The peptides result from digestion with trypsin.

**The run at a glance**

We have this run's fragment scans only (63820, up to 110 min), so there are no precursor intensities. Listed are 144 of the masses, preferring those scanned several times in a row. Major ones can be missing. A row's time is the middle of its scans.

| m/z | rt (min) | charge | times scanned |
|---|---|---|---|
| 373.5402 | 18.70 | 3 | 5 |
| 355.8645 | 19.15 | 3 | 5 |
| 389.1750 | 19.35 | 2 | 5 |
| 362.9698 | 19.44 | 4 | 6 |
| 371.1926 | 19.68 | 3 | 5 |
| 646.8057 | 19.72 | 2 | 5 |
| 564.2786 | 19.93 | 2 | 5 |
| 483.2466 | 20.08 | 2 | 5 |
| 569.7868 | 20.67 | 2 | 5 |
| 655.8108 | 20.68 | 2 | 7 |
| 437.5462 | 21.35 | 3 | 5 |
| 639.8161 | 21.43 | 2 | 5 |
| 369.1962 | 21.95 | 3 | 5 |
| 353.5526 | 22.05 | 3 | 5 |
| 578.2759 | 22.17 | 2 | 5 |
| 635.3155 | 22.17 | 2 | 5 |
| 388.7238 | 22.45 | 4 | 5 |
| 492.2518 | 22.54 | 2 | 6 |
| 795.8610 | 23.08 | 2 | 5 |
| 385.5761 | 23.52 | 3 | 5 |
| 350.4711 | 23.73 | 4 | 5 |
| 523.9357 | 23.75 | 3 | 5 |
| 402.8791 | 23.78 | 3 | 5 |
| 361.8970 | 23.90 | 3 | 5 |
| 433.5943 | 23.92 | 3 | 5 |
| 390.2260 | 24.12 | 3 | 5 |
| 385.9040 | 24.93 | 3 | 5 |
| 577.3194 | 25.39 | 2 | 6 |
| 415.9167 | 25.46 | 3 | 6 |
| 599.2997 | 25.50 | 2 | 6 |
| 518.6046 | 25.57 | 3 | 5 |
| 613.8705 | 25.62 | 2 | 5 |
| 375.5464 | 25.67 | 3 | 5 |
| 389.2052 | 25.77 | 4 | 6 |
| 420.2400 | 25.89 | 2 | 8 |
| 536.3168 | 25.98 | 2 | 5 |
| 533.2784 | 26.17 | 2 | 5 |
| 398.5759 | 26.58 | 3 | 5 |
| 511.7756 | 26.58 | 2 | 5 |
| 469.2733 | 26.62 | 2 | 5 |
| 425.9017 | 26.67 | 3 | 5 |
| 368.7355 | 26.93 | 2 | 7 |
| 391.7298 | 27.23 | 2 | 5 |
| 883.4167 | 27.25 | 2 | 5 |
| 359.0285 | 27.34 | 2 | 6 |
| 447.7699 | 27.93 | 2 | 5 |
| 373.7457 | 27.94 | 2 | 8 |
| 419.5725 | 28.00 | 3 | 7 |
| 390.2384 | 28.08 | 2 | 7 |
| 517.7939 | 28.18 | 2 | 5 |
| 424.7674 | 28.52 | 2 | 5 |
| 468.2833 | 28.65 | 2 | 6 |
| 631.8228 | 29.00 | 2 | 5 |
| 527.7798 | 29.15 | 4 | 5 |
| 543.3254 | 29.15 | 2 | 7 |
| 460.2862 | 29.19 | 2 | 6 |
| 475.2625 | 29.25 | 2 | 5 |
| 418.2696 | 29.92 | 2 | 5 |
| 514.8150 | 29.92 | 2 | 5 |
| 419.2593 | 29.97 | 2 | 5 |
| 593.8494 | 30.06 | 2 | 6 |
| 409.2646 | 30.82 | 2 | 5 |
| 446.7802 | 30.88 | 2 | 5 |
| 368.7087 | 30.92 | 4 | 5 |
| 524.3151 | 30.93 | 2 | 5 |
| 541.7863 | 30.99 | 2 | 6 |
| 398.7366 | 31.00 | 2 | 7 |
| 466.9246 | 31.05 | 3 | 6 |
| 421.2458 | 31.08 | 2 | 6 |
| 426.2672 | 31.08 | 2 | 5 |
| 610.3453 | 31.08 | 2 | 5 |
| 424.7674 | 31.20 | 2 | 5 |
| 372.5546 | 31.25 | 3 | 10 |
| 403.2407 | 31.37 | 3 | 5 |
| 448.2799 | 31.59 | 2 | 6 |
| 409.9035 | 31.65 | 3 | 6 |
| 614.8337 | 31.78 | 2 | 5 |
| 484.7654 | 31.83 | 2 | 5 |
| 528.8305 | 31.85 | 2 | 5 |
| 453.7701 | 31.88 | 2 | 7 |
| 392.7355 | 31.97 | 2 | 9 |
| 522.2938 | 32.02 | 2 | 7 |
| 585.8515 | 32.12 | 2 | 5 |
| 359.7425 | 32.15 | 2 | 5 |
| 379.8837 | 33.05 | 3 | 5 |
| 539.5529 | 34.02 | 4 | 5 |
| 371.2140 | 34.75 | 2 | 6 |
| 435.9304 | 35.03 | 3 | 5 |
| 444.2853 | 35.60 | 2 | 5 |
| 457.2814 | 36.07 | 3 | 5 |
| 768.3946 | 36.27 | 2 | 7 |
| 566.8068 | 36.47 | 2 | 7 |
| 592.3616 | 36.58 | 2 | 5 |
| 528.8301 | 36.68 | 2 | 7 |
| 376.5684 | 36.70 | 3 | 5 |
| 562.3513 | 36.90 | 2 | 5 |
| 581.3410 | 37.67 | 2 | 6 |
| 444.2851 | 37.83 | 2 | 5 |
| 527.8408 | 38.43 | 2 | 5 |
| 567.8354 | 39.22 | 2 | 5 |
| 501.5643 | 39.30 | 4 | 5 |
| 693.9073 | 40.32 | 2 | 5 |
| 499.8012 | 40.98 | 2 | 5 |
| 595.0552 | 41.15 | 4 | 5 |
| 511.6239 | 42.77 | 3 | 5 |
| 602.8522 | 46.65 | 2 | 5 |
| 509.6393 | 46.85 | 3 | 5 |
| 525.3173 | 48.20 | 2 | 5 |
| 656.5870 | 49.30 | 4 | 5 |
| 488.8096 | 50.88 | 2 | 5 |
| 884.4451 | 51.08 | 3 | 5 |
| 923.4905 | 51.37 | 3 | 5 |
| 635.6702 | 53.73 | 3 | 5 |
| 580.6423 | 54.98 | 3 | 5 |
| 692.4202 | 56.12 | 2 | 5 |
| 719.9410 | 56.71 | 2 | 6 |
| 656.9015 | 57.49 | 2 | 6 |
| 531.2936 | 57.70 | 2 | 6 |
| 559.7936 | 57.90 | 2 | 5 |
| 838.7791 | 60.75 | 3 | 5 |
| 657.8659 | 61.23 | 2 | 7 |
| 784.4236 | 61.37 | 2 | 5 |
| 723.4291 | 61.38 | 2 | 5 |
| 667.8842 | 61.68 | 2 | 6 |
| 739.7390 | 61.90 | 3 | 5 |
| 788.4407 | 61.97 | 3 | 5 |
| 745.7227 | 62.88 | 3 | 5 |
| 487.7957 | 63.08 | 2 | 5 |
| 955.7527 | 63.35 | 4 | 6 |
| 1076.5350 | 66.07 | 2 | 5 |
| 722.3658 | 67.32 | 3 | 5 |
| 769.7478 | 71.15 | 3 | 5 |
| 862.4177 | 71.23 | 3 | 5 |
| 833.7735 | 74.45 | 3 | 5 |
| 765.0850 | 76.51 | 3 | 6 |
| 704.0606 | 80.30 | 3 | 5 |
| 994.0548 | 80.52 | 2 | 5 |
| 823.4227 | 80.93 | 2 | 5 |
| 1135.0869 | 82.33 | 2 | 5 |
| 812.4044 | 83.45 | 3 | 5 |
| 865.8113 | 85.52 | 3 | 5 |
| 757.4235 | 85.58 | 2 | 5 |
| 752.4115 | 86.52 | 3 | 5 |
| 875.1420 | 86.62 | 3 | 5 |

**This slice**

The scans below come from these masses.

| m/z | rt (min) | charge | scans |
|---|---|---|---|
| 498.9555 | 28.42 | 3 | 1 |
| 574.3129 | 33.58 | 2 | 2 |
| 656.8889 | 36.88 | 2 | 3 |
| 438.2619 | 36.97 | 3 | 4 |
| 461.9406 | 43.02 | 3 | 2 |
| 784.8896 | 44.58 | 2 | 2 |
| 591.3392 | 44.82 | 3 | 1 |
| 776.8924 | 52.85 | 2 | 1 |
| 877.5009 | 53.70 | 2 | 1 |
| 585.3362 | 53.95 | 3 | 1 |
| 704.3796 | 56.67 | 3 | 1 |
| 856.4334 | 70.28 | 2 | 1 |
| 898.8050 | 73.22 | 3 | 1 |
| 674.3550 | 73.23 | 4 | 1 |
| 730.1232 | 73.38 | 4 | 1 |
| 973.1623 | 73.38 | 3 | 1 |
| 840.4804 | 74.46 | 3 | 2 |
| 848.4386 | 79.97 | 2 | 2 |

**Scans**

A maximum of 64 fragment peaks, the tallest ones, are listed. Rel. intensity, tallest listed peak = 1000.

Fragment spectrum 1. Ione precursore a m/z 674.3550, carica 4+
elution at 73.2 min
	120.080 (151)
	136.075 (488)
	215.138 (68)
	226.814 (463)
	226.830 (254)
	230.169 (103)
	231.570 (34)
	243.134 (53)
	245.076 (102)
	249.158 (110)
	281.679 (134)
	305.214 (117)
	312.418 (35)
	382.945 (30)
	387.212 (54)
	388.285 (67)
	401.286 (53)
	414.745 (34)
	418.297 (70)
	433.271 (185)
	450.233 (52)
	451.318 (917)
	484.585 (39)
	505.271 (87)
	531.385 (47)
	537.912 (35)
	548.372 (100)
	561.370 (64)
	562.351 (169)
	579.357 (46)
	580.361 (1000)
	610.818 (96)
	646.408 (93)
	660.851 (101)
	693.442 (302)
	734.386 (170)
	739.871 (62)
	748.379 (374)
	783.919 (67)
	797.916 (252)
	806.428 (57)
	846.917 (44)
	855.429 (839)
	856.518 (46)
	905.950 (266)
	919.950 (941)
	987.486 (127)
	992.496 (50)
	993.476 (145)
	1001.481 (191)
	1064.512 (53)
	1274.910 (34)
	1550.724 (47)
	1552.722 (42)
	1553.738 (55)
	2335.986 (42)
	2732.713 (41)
Peak labels: 451.318 is y1 +K[+304.2071], 580.361 is y2 +E, 693.442 is y3 +L, 433.271 is b1 +[+304.2071]-Q, 505.271 is b6²⁺, 610.818 is b8²⁺ +PN, 748.379 is b10²⁺ +QF, 797.916 is b11²⁺ +V, 855.429 is b12²⁺ +D, 919.950 is b13²⁺ +E, 1001.481 is b14²⁺ +Y, 562.351 is y2-H2O, 281.679 is y2-H2O²⁺, 739.871 is b10-NH3²⁺, 846.917 is b12-NH3²⁺, 215.138 is int LE-CO, 243.134 is int LE, 245.076 is int DE, 120.080 is Imm-F, 136.075 is Imm-Y, 305.214 is intact tag
Interpretation: [+304.2071]-QFGESRPNQFVDEYLEK[+304.2071]
Reliability: near certain, 99%
Alternative assignments: n/a

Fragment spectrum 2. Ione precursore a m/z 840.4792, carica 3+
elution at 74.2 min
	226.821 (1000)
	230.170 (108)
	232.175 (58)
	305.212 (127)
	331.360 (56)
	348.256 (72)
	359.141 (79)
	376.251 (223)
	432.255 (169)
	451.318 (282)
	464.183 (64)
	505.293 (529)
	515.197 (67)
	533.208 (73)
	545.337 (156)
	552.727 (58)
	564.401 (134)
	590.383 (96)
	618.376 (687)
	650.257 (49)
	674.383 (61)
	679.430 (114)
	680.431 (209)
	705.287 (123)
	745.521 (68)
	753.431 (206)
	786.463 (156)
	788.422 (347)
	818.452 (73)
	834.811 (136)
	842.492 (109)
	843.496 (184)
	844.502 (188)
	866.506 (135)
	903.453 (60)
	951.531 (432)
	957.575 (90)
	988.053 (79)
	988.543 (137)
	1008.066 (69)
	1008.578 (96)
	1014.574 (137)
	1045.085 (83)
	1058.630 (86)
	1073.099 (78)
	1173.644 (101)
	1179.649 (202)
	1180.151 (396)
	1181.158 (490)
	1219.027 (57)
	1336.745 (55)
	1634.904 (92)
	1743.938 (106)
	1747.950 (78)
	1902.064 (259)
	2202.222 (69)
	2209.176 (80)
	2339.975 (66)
Peak labels: 432.255 is y4, 545.337 is y5 +L, 674.383 is y6 +E, 788.422 is y7 +N, 903.453 is y8 +D, 753.431 is y11²⁺ +GLK[+304.2071], 1634.904 is y12 +E, 1902.064 is y15 +PAV, 951.531 is y15²⁺, 1008.066 is y16²⁺ +I, 376.251 is b1 +[+304.2071]-A, 505.293 is b2 +E, 618.376 is b3 +I, 786.463 is b5 +PA, 1014.574 is b7 +VE, 866.506 is b11²⁺, 988.053 is b13²⁺ +NE, 348.256 is a1, 590.383 is a3, 834.811 is p-NH3³⁺, 305.212 is intact tag
Interpretation: [+304.2071]-AEIPAVEGLK[+304.2071]DNELTVGR
Reliability: near certain, 99%
Alternative assignments: n/a

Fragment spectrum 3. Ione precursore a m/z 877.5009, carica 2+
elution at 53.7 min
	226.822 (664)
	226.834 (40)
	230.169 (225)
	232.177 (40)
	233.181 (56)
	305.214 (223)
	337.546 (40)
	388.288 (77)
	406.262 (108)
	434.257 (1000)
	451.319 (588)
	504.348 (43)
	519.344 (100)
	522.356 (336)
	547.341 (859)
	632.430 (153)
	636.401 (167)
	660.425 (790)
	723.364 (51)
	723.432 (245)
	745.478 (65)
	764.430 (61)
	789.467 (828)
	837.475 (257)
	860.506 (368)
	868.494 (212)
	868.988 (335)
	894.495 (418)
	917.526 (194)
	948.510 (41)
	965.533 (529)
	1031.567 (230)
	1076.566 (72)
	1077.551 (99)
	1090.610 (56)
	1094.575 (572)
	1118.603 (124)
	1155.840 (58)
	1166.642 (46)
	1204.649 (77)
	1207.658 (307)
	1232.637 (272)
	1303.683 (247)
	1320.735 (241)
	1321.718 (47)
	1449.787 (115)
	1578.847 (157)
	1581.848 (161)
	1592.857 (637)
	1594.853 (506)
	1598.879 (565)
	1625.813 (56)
Peak labels: 451.319 is y1 +K[+304.2071], 522.356 is y2 +A, 636.401 is y3 +N, 723.432 is y4 +S, 837.475 is y5 +N, 894.495 is y6 +G, 965.533 is y7 +A, 1094.575 is y8 +E, 1207.658 is y9 +I, 1320.735 is y10 +L, 434.257 is b1 +[+304.2071]-E, 547.341 is b2 +L, 660.425 is b3 +I, 789.467 is b4 +E, 860.506 is b5 +A, 917.526 is b6 +G, 1031.567 is b7 +N, 1118.603 is b8 +S, 1232.637 is b9 +N, 1303.683 is b10 +A, 504.348 is y2-H2O, 948.510 is y7-NH3, 1076.566 is y8-H2O, 1077.551 is y8-NH3, 406.262 is a1, 519.344 is a2, 632.430 is a3, 1090.610 is a8, 1204.649 is a9, 868.494 is p-H2O²⁺, 868.988 is p-NH3²⁺, 305.214 is intact tag
Interpretation: [+304.2071]-ELIEAGNSNAK[+304.2071]
Reliability: near certain, 99%
Alternative assignments: n/a

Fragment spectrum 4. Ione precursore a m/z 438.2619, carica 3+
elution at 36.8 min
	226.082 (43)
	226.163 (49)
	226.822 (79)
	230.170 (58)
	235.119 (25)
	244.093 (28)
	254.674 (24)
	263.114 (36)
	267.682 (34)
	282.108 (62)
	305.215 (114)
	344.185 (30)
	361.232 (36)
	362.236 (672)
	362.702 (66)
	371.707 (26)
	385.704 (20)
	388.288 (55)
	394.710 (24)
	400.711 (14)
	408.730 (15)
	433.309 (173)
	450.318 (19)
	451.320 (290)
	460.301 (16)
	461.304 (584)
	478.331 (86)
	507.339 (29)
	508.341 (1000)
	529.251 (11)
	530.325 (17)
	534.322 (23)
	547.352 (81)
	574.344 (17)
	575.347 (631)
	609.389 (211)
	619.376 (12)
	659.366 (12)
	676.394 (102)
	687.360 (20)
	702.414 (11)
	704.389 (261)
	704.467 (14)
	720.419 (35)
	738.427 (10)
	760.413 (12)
Peak labels: 451.320 is y1 +K[+304.2071], 226.163 is y1²⁺, 508.341 is y2 +G, 254.674 is y2²⁺, 609.389 is y3 +T, 738.427 is y4 +E, 362.236 is b1 +[+304.2071]-G, 461.304 is b2 +V, 575.347 is b3 +N, 704.389 is b4 +E, 720.419 is y4-H2O, 687.360 is b4-NH3, 433.309 is a2, 547.352 is a3, 676.394 is a4, 226.082 is int NE-H2O, 244.093 is int NE, 305.215 is intact tag
Interpretation: [+304.2071]-GVNETGK[+304.2071]
Reliability: near certain, 98%
Alternative assignments: n/a

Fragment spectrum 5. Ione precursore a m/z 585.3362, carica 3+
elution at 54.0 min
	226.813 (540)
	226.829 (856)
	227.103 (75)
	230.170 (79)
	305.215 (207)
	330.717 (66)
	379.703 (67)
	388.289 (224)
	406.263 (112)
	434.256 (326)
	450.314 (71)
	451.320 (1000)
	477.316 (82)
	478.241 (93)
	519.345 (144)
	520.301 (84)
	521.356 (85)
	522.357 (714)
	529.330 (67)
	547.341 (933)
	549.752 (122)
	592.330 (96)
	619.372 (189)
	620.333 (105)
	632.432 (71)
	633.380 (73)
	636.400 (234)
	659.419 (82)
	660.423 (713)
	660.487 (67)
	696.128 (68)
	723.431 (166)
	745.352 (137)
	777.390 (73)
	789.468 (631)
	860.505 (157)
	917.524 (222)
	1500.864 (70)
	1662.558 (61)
Same neutral mass as scan 3, at another charge and at about the same time. Recurring here: scan 3's b3, b4, b5, b6, y1, y2, y3 and y4.
Peak labels: 451.320 is y1 +K[+304.2071], 522.357 is y2 +A, 636.400 is y3 +N, 723.431 is y4 +S, 434.256 is b1 +[+304.2071]-E, 547.341 is b2 +L, 660.423 is b3 +I, 789.468 is b4 +E, 860.505 is b5 +A, 917.524 is b6 +G, 619.372 is y3-NH3, 529.330 is b2-H2O, 406.263 is a1, 519.345 is a2, 632.432 is a3, 305.215 is intact tag
Interpretation: [+304.2071]-ELIEAGNSNAK[+304.2071]
Reliability: near certain, 99%
Alternative assignments: n/a

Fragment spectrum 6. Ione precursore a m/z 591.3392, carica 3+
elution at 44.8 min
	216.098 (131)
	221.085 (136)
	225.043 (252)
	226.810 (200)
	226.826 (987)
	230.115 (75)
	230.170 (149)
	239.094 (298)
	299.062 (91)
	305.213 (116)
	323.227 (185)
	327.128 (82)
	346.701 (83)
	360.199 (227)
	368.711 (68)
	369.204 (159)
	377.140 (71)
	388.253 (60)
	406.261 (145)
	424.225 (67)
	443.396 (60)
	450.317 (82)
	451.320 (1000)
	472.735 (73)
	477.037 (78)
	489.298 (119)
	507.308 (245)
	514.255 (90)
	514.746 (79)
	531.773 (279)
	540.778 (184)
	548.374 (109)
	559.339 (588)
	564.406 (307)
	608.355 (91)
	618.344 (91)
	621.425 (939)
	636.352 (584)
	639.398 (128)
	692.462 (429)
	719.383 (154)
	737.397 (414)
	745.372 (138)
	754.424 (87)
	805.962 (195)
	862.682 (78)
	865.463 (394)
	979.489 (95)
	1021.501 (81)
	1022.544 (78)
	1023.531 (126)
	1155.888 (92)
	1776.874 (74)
Peak labels: 451.320 is y1 +K[+304.2071], 564.406 is y2 +L, 621.425 is y3 +G, 692.462 is y4 +A, 406.261 is b1 +[+304.2071]-T, 507.308 is b2 +T, 636.352 is b3 +E, 737.397 is b4 +T, 865.463 is b5 +Q, 979.489 is b6 +N, 388.253 is y5-H2O²⁺, 489.298 is b2-H2O, 618.344 is b3-H2O, 719.383 is b4-H2O, 608.355 is a3, 216.098 is int NT, 230.115 is int TQ, 305.213 is intact tag
Interpretation: [+304.2071]-TTETQNTAGLK[+304.2071]
Reliability: near certain, 99%
Alternative assignments: n/a

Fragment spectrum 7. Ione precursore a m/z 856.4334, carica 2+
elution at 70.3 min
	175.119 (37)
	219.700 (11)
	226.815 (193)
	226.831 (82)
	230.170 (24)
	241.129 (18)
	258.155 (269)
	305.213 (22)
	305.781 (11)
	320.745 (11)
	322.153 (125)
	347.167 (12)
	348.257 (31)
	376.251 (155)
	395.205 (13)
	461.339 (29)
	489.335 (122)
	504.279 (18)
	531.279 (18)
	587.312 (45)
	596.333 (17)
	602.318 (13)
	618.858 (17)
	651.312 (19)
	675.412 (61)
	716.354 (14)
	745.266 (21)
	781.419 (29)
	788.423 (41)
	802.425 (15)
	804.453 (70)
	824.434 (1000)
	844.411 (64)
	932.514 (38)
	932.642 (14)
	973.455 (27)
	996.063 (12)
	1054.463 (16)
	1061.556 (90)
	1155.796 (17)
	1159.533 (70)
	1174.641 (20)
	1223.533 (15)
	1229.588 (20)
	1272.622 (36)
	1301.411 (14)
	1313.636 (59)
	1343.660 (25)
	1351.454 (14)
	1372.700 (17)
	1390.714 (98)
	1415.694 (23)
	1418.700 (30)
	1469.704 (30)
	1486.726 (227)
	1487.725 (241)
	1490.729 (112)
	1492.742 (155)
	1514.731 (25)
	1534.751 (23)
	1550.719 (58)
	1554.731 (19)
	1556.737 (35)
Peak labels: 175.119 is y1 +R, 322.153 is y2 +M[+15.9949], 651.312 is y5 +LTD, 1223.533 is y9, 376.251 is b1 +[+304.2071]-A, 489.335 is b2 +I, 675.412 is b3 +W, 804.453 is b4 +E, 932.514 is b5 +Q, 1061.556 is b6 +E, 1174.641 is b7 +L, 1390.714 is b9 +TD, 258.155 is y2-CH4SO, 587.312 is y5-CH4SO, 716.354 is y6-CH4SO, 844.411 is y7-CH4SO, 973.455 is y8-CH4SO, 1159.533 is y9-CH4SO, 1272.622 is y10-CH4SO, 1372.700 is b9-H2O, 348.257 is a1, 461.339 is a2, 824.434 is p-CH4SO²⁺, 305.213 is intact tag
Interpretation: [+304.2071]-AIWEQELTDM[+15.9949]R
Reliability: near certain, 99%
Alternative assignments: n/a

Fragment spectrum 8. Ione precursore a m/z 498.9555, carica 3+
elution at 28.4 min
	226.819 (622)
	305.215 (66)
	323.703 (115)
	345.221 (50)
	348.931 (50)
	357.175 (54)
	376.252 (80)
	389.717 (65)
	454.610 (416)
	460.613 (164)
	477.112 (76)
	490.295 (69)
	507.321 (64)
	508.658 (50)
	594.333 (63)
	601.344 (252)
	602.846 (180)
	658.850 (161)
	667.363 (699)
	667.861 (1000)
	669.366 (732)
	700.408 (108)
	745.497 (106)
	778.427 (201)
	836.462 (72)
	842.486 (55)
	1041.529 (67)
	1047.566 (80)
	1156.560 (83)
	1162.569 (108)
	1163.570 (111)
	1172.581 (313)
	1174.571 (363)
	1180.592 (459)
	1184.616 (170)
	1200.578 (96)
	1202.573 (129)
Peak labels: 778.427 is y4, 389.717 is y4²⁺, 376.252 is b1 +[+304.2071]-A, 490.295 is b2 +N, 323.703 is b3²⁺ +R, 700.408 is b4-NH3, 305.215 is intact tag
Interpretation: [+304.2071]-ANRAPK[+304.2071]DD
Reliability: very likely, 90%
Alternative assignments: n/a

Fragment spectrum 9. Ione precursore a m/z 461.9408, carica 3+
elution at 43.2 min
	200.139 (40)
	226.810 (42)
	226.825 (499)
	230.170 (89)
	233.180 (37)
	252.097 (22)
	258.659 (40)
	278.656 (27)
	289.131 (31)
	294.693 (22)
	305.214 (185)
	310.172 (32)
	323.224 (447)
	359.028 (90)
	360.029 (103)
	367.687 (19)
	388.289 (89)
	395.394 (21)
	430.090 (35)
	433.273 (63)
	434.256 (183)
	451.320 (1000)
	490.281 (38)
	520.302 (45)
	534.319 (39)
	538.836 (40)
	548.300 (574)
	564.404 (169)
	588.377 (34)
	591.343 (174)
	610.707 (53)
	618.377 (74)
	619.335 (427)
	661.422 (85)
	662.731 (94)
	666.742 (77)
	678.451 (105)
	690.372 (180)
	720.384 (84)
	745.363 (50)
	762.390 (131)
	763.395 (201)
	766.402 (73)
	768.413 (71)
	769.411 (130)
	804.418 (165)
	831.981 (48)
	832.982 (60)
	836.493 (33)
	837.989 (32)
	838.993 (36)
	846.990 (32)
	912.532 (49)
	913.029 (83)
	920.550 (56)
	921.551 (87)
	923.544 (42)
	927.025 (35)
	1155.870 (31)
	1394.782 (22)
Peak labels: 451.320 is y1 +K[+304.2071], 564.404 is y2 +I, 678.451 is y3 +N, 434.256 is b1 +[+304.2071]-E, 548.300 is b2 +N, 619.335 is b3 +A, 661.422 is y3-NH3, 520.302 is a2, 591.343 is a3, 305.214 is intact tag
Interpretation: [+304.2071]-ENASNIK[+304.2071]
Reliability: very likely, 85%
Alternative assignments: n/a

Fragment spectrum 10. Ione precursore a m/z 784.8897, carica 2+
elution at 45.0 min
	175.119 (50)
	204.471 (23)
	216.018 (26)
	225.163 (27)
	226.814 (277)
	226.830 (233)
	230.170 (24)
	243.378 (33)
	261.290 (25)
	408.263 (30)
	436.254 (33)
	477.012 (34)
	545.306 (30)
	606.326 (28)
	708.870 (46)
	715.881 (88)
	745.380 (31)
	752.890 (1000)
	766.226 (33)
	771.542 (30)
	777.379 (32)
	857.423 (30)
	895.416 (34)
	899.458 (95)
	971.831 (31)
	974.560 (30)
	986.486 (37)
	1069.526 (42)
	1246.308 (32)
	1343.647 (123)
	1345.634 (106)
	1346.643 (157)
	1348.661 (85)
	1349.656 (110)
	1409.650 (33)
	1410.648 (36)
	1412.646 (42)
Peak labels: 175.119 is y1 +R, 545.306 is y4 +QLE, 899.458 is y7 +PQE, 986.486 is y8 +S, 436.254 is b1 +[+304.2071]-M, 1069.526 is y9-CH4SO, 606.326 is b3-CH4SO, 408.263 is a1, 752.890 is p-CH4SO²⁺
Interpretation: [+304.2071]-MM[+15.9949]SPQEQLER
Reliability: likely, 80%
Alternative assignments: [+304.2071]-M[+15.9949]MSPQEQLER - long shot, 10%

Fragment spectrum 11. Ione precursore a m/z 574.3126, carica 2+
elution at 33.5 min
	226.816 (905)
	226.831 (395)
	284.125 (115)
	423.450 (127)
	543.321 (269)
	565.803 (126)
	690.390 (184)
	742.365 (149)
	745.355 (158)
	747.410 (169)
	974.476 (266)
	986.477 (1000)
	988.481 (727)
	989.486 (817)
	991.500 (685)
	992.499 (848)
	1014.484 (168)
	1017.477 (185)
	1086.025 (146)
Peak labels: 742.365 is y6, 543.321 is b2 +[+304.2071]-TH, 690.390 is b3 +F, 747.410 is b4 +G, 565.803 is p-NH3²⁺
Interpretation: [+304.2071]-THFGPER
Reliability: very likely, 90%
Alternative assignments: n/a

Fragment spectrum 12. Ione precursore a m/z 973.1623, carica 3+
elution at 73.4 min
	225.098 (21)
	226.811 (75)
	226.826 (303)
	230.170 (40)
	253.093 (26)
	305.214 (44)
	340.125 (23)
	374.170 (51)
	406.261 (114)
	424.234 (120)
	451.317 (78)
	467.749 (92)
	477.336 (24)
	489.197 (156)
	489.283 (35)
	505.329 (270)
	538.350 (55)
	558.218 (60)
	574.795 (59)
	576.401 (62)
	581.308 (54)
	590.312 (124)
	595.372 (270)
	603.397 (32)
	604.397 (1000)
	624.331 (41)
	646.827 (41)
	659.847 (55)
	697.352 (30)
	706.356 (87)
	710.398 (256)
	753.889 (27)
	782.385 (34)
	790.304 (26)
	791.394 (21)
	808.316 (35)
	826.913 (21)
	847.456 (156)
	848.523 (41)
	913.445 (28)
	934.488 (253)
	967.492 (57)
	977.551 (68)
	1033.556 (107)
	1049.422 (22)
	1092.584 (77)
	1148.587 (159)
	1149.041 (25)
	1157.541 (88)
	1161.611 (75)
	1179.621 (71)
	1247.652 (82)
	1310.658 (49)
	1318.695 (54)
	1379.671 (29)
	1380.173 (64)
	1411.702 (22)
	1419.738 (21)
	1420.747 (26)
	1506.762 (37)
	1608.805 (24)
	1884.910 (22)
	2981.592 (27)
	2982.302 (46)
Peak labels: 451.317 is y1 +K[+304.2071], 538.350 is y2 +S, 595.372 is y3 +G, 710.398 is y4 +D, 847.456 is y5 +H, 424.234 is y5²⁺, 934.488 is y6 +S, 467.749 is y6²⁺, 1033.556 is y7 +V, 1148.587 is y8 +D, 574.795 is y8²⁺, 1247.652 is y9 +V, 624.331 is y9²⁺, 1318.695 is y10 +A, 659.847 is y10²⁺, 1419.738 is y11 +T, 1506.762 is y12 +S, 753.889 is y12²⁺, 913.445 is y15²⁺ +SMT, 1157.541 is y19²⁺, 406.261 is b1 +[+304.2071]-T, 505.329 is b2 +V, 604.397 is b3 +V, 848.523 is b5 +PF, 977.551 is b6 +E, 1092.584 is b7 +D, 1179.621 is b8 +S, 1310.658 is b9 +M, 1411.702 is b10 +T, 1884.910 is b15, 1149.041 is y19-NH3²⁺, 1161.611 is b8-H2O, 477.336 is a2, 576.401 is a3, 967.492 is p-NH3³⁺, 225.098 is int SH, 253.093 is int HD, 340.125 is int SHD, 374.170 is int PFE, 489.197 is int PFED, 305.214 is intact tag, 1420.747 is y11 iso1
Interpretation: [+304.2071]-TVVPFEDSMTSTAVDVSHDGSK[+304.2071]
Reliability: near certain, 99%
Alternative assignments: n/a

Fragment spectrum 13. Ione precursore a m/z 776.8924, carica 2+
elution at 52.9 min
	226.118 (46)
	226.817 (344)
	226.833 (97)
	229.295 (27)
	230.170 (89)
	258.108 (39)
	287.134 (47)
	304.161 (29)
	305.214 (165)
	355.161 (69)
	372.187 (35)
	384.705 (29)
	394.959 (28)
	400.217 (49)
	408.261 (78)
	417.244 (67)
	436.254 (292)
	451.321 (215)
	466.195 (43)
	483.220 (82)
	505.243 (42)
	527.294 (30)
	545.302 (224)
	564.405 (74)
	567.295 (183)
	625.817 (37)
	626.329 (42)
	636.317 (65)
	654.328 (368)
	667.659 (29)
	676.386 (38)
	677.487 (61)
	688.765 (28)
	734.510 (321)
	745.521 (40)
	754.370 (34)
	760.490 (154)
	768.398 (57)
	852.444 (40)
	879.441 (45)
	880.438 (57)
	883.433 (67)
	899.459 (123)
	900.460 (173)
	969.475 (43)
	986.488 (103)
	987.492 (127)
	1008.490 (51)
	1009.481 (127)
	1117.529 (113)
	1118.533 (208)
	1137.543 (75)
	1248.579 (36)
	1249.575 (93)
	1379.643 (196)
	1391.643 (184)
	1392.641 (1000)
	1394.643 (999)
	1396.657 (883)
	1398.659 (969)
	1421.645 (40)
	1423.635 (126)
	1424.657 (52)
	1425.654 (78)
Peak labels: 304.161 is y2 +ER, 417.244 is y3 +L, 545.302 is y4 +Q, 899.459 is y7 +PQE, 986.488 is y8 +S, 1117.529 is y9 +M, 436.254 is b1 +[+304.2071]-M, 567.295 is b2 +M, 654.328 is b3 +S, 879.441 is b5 +PQ, 1008.490 is b6 +E, 287.134 is y2-NH3, 400.217 is y3-NH3, 527.294 is y4-H2O, 636.317 is b3-H2O, 1118.533 is b7-H2O, 408.261 is a1, 626.329 is a3, 355.161 is int PQE, 483.220 is int PQEQ, 305.214 is intact tag, 987.492 is y8 iso1
Interpretation: [+304.2071]-MMSPQEQLER
Reliability: near certain, 99%
Alternative assignments: n/a

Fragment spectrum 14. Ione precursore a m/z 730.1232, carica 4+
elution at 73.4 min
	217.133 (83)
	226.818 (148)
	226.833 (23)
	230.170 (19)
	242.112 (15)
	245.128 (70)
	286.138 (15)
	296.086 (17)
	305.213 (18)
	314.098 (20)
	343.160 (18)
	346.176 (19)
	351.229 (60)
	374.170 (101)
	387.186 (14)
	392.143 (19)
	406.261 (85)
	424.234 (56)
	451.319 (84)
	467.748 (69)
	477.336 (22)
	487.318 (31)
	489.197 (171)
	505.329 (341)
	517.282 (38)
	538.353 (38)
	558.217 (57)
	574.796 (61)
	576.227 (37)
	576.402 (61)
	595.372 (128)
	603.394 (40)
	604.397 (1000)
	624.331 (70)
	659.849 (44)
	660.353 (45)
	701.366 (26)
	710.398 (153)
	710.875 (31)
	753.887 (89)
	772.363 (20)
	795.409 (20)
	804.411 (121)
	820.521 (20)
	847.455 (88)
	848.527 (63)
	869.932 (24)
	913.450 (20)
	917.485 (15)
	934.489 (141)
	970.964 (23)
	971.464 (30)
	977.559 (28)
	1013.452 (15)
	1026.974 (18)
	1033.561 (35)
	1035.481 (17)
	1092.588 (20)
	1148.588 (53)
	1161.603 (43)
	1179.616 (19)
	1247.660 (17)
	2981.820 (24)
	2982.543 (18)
Same neutral mass as scan 12, at another charge and at about the same time. The peaks in common include that scan's y7, y8, y8²⁺, y9, y9²⁺, y10²⁺, y12²⁺ and y15²⁺.
Peak labels: 451.319 is y1 +K[+304.2071], 538.353 is y2 +S, 595.372 is y3 +G, 710.398 is y4 +D, 847.455 is y5 +H, 424.234 is y5²⁺, 934.489 is y6 +S, 467.748 is y6²⁺, 1033.561 is y7 +V, 517.282 is y7²⁺, 1148.588 is y8 +D, 574.796 is y8²⁺, 1247.660 is y9 +V, 624.331 is y9²⁺, 659.849 is y10²⁺ +A, 753.887 is y12²⁺ +ST, 804.411 is y13²⁺ +T, 869.932 is y14²⁺ +M, 913.450 is y15²⁺ +S, 970.964 is y16²⁺ +D, 1035.481 is y17²⁺ +E, 406.261 is b1 +[+304.2071]-T, 505.329 is b2 +V, 604.397 is b3 +V, 977.559 is b6 +PFE, 1092.588 is b7 +D, 1179.616 is b8 +S, 701.366 is y11-H2O²⁺, 795.409 is y13-H2O²⁺, 1026.974 is y17-NH3²⁺, 487.318 is b2-H2O, 1161.603 is b8-H2O, 477.336 is a2, 576.402 is a3, 217.133 is int PF-CO, 245.128 is int PF, 286.138 is int AVD, 374.170 is int PFE, 387.186 is int TAVD, 392.143 is int FED, 489.197 is int PFED, 576.227 is int PFEDS, 305.213 is intact tag, 660.353 is y10²⁺ iso1, 971.464 is y16²⁺ iso1
Interpretation: [+304.2071]-TVVPFEDSMTSTAVDVSHDGSK[+304.2071]
Reliability: near certain, 99%
Alternative assignments: n/a

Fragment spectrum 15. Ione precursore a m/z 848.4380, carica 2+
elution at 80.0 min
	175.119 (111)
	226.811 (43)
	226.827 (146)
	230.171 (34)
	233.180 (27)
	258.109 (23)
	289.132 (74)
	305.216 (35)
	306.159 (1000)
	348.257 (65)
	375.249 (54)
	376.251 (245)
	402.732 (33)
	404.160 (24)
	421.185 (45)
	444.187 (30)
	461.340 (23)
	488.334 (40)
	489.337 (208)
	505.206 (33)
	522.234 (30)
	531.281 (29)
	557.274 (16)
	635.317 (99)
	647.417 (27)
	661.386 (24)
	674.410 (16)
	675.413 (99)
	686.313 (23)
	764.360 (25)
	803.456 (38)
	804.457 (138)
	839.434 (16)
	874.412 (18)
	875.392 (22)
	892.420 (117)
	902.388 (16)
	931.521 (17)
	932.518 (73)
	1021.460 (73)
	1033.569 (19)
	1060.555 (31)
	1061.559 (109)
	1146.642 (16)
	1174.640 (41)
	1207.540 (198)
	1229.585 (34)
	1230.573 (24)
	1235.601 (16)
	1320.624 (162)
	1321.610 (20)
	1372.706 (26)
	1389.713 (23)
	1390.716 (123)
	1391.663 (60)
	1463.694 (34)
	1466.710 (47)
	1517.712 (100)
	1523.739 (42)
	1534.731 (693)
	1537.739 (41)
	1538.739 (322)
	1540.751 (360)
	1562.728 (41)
Relative to scan 7, the neutral mass is about 15.99 Da lighter. Shared peaks include that scan's b2, b3, b4, b5, b6, b7, b9 and y1. Moved by the same mass: that scan's y2 to 306.159, y5 to 635.317, y9 to 1207.540.
Peak labels: 175.119 is y1 +R, 306.159 is y2 +M, 421.185 is y3 +D, 522.234 is y4 +T, 635.317 is y5 +L, 764.360 is y6 +E, 892.420 is y7 +Q, 1021.460 is y8 +E, 1207.540 is y9 +W, 1320.624 is y10 +I, 376.251 is b1 +[+304.2071]-A, 489.337 is b2 +I, 675.413 is b3 +W, 804.457 is b4 +E, 932.518 is b5 +Q, 1061.559 is b6 +E, 1174.640 is b7 +L, 1390.716 is b9 +TD, 289.132 is y2-NH3, 404.160 is y3-NH3, 505.206 is y4-NH3, 874.412 is y7-H2O, 875.392 is y7-NH3, 1372.706 is b9-H2O, 348.257 is a1, 461.340 is a2, 647.417 is a3, 1033.569 is a6, 1146.642 is a7, 839.434 is p-H2O²⁺, 258.109 is int EQ, 444.187 is int WEQ, 557.274 is int IWEQ, 305.216 is intact tag
Interpretation: [+304.2071]-AIWEQELTDMR
Reliability: near certain, 99%
Alternative assignments: n/a

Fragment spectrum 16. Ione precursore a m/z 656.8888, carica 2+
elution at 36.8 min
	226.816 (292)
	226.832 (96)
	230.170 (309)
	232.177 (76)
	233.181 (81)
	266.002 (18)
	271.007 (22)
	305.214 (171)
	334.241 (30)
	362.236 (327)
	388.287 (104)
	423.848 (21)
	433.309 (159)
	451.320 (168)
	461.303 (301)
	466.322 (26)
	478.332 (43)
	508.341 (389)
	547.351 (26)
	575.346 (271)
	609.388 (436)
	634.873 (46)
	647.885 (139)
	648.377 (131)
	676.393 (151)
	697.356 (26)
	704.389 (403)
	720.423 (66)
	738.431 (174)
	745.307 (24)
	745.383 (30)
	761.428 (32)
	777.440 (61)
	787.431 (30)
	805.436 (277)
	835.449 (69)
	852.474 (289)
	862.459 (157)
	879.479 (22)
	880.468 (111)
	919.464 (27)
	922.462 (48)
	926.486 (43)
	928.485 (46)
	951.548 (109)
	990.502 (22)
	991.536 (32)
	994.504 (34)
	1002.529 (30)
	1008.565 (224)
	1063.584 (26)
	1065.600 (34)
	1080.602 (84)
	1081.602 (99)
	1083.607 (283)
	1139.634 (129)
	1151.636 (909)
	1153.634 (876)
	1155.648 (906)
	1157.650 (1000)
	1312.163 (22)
Same neutral mass as scan 4, in a different charge state and at about the same time. Recurring here: scan 4's b1, b2, b3, b4, y1, y2, y3 and y4.
Peak labels: 451.320 is y1 +K[+304.2071], 508.341 is y2 +G, 609.388 is y3 +T, 738.431 is y4 +E, 852.474 is y5 +N, 951.548 is y6 +V, 362.236 is b1 +[+304.2071]-G, 461.303 is b2 +V, 575.346 is b3 +N, 704.389 is b4 +E, 805.436 is b5 +T, 862.459 is b6 +G, 720.423 is y4-H2O, 835.449 is y5-NH3, 787.431 is b5-H2O, 334.241 is a1, 433.309 is a2, 547.351 is a3, 676.393 is a4, 777.440 is a5, 647.885 is p-H2O²⁺, 648.377 is p-NH3²⁺, 305.214 is intact tag
Interpretation: [+304.2071]-GVNETGK[+304.2071]
Reliability: near certain, 99%
Alternative assignments: n/a

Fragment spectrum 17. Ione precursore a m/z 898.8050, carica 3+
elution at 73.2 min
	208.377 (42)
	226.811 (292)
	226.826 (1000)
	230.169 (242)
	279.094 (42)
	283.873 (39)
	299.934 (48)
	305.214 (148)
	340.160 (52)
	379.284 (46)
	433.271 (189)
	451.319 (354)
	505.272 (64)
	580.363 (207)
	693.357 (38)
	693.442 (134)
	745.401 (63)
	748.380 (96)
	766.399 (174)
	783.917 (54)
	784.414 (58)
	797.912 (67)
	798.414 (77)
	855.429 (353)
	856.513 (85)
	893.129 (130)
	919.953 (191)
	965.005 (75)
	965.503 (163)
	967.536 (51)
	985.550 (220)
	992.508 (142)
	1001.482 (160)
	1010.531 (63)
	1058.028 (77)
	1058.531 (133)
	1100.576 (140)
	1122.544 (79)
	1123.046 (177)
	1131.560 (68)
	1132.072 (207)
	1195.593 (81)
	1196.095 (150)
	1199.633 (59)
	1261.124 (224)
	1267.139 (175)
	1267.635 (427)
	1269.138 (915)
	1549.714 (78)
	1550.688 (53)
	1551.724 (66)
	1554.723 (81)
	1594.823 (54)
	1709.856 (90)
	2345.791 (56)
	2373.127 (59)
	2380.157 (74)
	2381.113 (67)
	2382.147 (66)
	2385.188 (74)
The same neutral mass as scan 1, in a different charge state and at about the same time. Shared peaks include scan 1's b10²⁺, b11²⁺, b12²⁺, b13²⁺, b14²⁺, y1, y2 and y3.
Peak labels: 451.319 is y1 +K[+304.2071], 580.363 is y2 +E, 693.442 is y3 +L, 856.513 is y4 +Y, 985.550 is y5 +E, 1100.576 is y6 +D, 1199.633 is y7 +V, 965.005 is y13²⁺, 1131.560 is y16²⁺ +FGE, 433.271 is b1 +[+304.2071]-Q, 766.399 is b4 +FGE, 505.272 is b6²⁺ +SR, 748.380 is b10²⁺, 1594.823 is b11 +V, 797.912 is b11²⁺, 1709.856 is b12 +D, 855.429 is b12²⁺, 919.953 is b13²⁺ +E, 1001.482 is b14²⁺ +Y, 1058.028 is b15²⁺ +L, 1122.544 is b16²⁺ +E, 967.536 is y5-H2O, 1123.046 is y16-NH3²⁺, 992.508 is b6-NH3, 893.129 is p-NH3³⁺, 340.160 is int PNQ, 305.214 is intact tag, 798.414 is b11²⁺ iso1, 965.503 is y13²⁺ iso1, 1058.531 is b15²⁺ iso1
Interpretation: [+304.2071]-QFGESRPNQFVDEYLEK[+304.2071]
Reliability: near certain, 99%
Alternative assignments: n/a

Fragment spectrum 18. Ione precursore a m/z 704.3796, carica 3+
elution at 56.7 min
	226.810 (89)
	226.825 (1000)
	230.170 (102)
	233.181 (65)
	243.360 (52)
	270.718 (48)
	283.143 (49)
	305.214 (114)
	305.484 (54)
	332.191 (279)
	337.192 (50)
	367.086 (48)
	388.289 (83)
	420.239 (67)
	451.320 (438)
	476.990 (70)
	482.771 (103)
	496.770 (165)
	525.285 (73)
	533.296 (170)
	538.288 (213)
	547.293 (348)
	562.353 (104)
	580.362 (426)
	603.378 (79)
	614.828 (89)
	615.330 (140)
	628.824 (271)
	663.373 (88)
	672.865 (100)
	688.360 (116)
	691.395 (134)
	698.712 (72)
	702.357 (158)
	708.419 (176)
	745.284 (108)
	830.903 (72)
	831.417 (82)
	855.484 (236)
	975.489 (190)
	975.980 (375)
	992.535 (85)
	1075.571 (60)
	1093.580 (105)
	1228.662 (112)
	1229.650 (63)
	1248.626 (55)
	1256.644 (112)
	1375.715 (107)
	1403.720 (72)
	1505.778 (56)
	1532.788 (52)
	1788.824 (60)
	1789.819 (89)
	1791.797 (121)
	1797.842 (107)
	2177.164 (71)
Peak labels: 451.320 is y1 +K[+304.2071], 580.362 is y2 +E, 708.419 is y3 +Q, 855.484 is y4 +F, 663.373 is b3 +[+304.2071]-RSD, 332.191 is b3²⁺, 992.535 is b6 +LSE, 496.770 is b6²⁺, 1093.580 is b7 +T, 547.293 is b7²⁺, 1256.644 is b8 +Y, 628.824 is b8²⁺, 1403.720 is b9 +F, 702.357 is b9²⁺, 830.903 is b11²⁺ +QE, 562.353 is y2-H2O, 691.395 is y3-NH3, 1075.571 is b7-H2O, 538.288 is b7-H2O²⁺, 1375.715 is a9, 305.214 is intact tag
Interpretation: [+304.2071]-RSDLSETYFQEK[+304.2071]
Reliability: near certain, 99%
Alternative assignments: n/a

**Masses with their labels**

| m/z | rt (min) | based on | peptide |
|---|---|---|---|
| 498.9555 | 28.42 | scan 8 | [+304.2071]-ANRAPK[+304.2071]DD |
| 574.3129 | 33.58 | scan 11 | [+304.2071]-THFGPER |
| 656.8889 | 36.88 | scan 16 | [+304.2071]-GVNETGK[+304.2071] |
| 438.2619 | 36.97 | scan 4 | [+304.2071]-GVNETGK[+304.2071] |
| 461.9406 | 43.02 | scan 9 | [+304.2071]-ENASNIK[+304.2071] |
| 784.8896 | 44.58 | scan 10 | [+304.2071]-MM[+15.9949]SPQEQLER (site uncertain) |
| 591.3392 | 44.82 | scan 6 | [+304.2071]-TTETQNTAGLK[+304.2071] |
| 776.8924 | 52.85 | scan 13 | [+304.2071]-MMSPQEQLER |
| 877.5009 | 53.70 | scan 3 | [+304.2071]-ELIEAGNSNAK[+304.2071] |
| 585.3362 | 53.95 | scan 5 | [+304.2071]-ELIEAGNSNAK[+304.2071] |
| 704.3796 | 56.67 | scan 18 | [+304.2071]-RSDLSETYFQEK[+304.2071] |
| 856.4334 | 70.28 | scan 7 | [+304.2071]-AIWEQELTDM[+15.9949]R |
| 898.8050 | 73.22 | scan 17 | [+304.2071]-QFGESRPNQFVDEYLEK[+304.2071] |
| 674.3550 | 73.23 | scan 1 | [+304.2071]-QFGESRPNQFVDEYLEK[+304.2071] |
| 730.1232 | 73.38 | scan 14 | [+304.2071]-TVVPFEDSMTSTAVDVSHDGSK[+304.2071] |
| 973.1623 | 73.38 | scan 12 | [+304.2071]-TVVPFEDSMTSTAVDVSHDGSK[+304.2071] |
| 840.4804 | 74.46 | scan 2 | [+304.2071]-AEIPAVEGLK[+304.2071]DNELTVGR |
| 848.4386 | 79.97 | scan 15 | [+304.2071]-AIWEQELTDMR |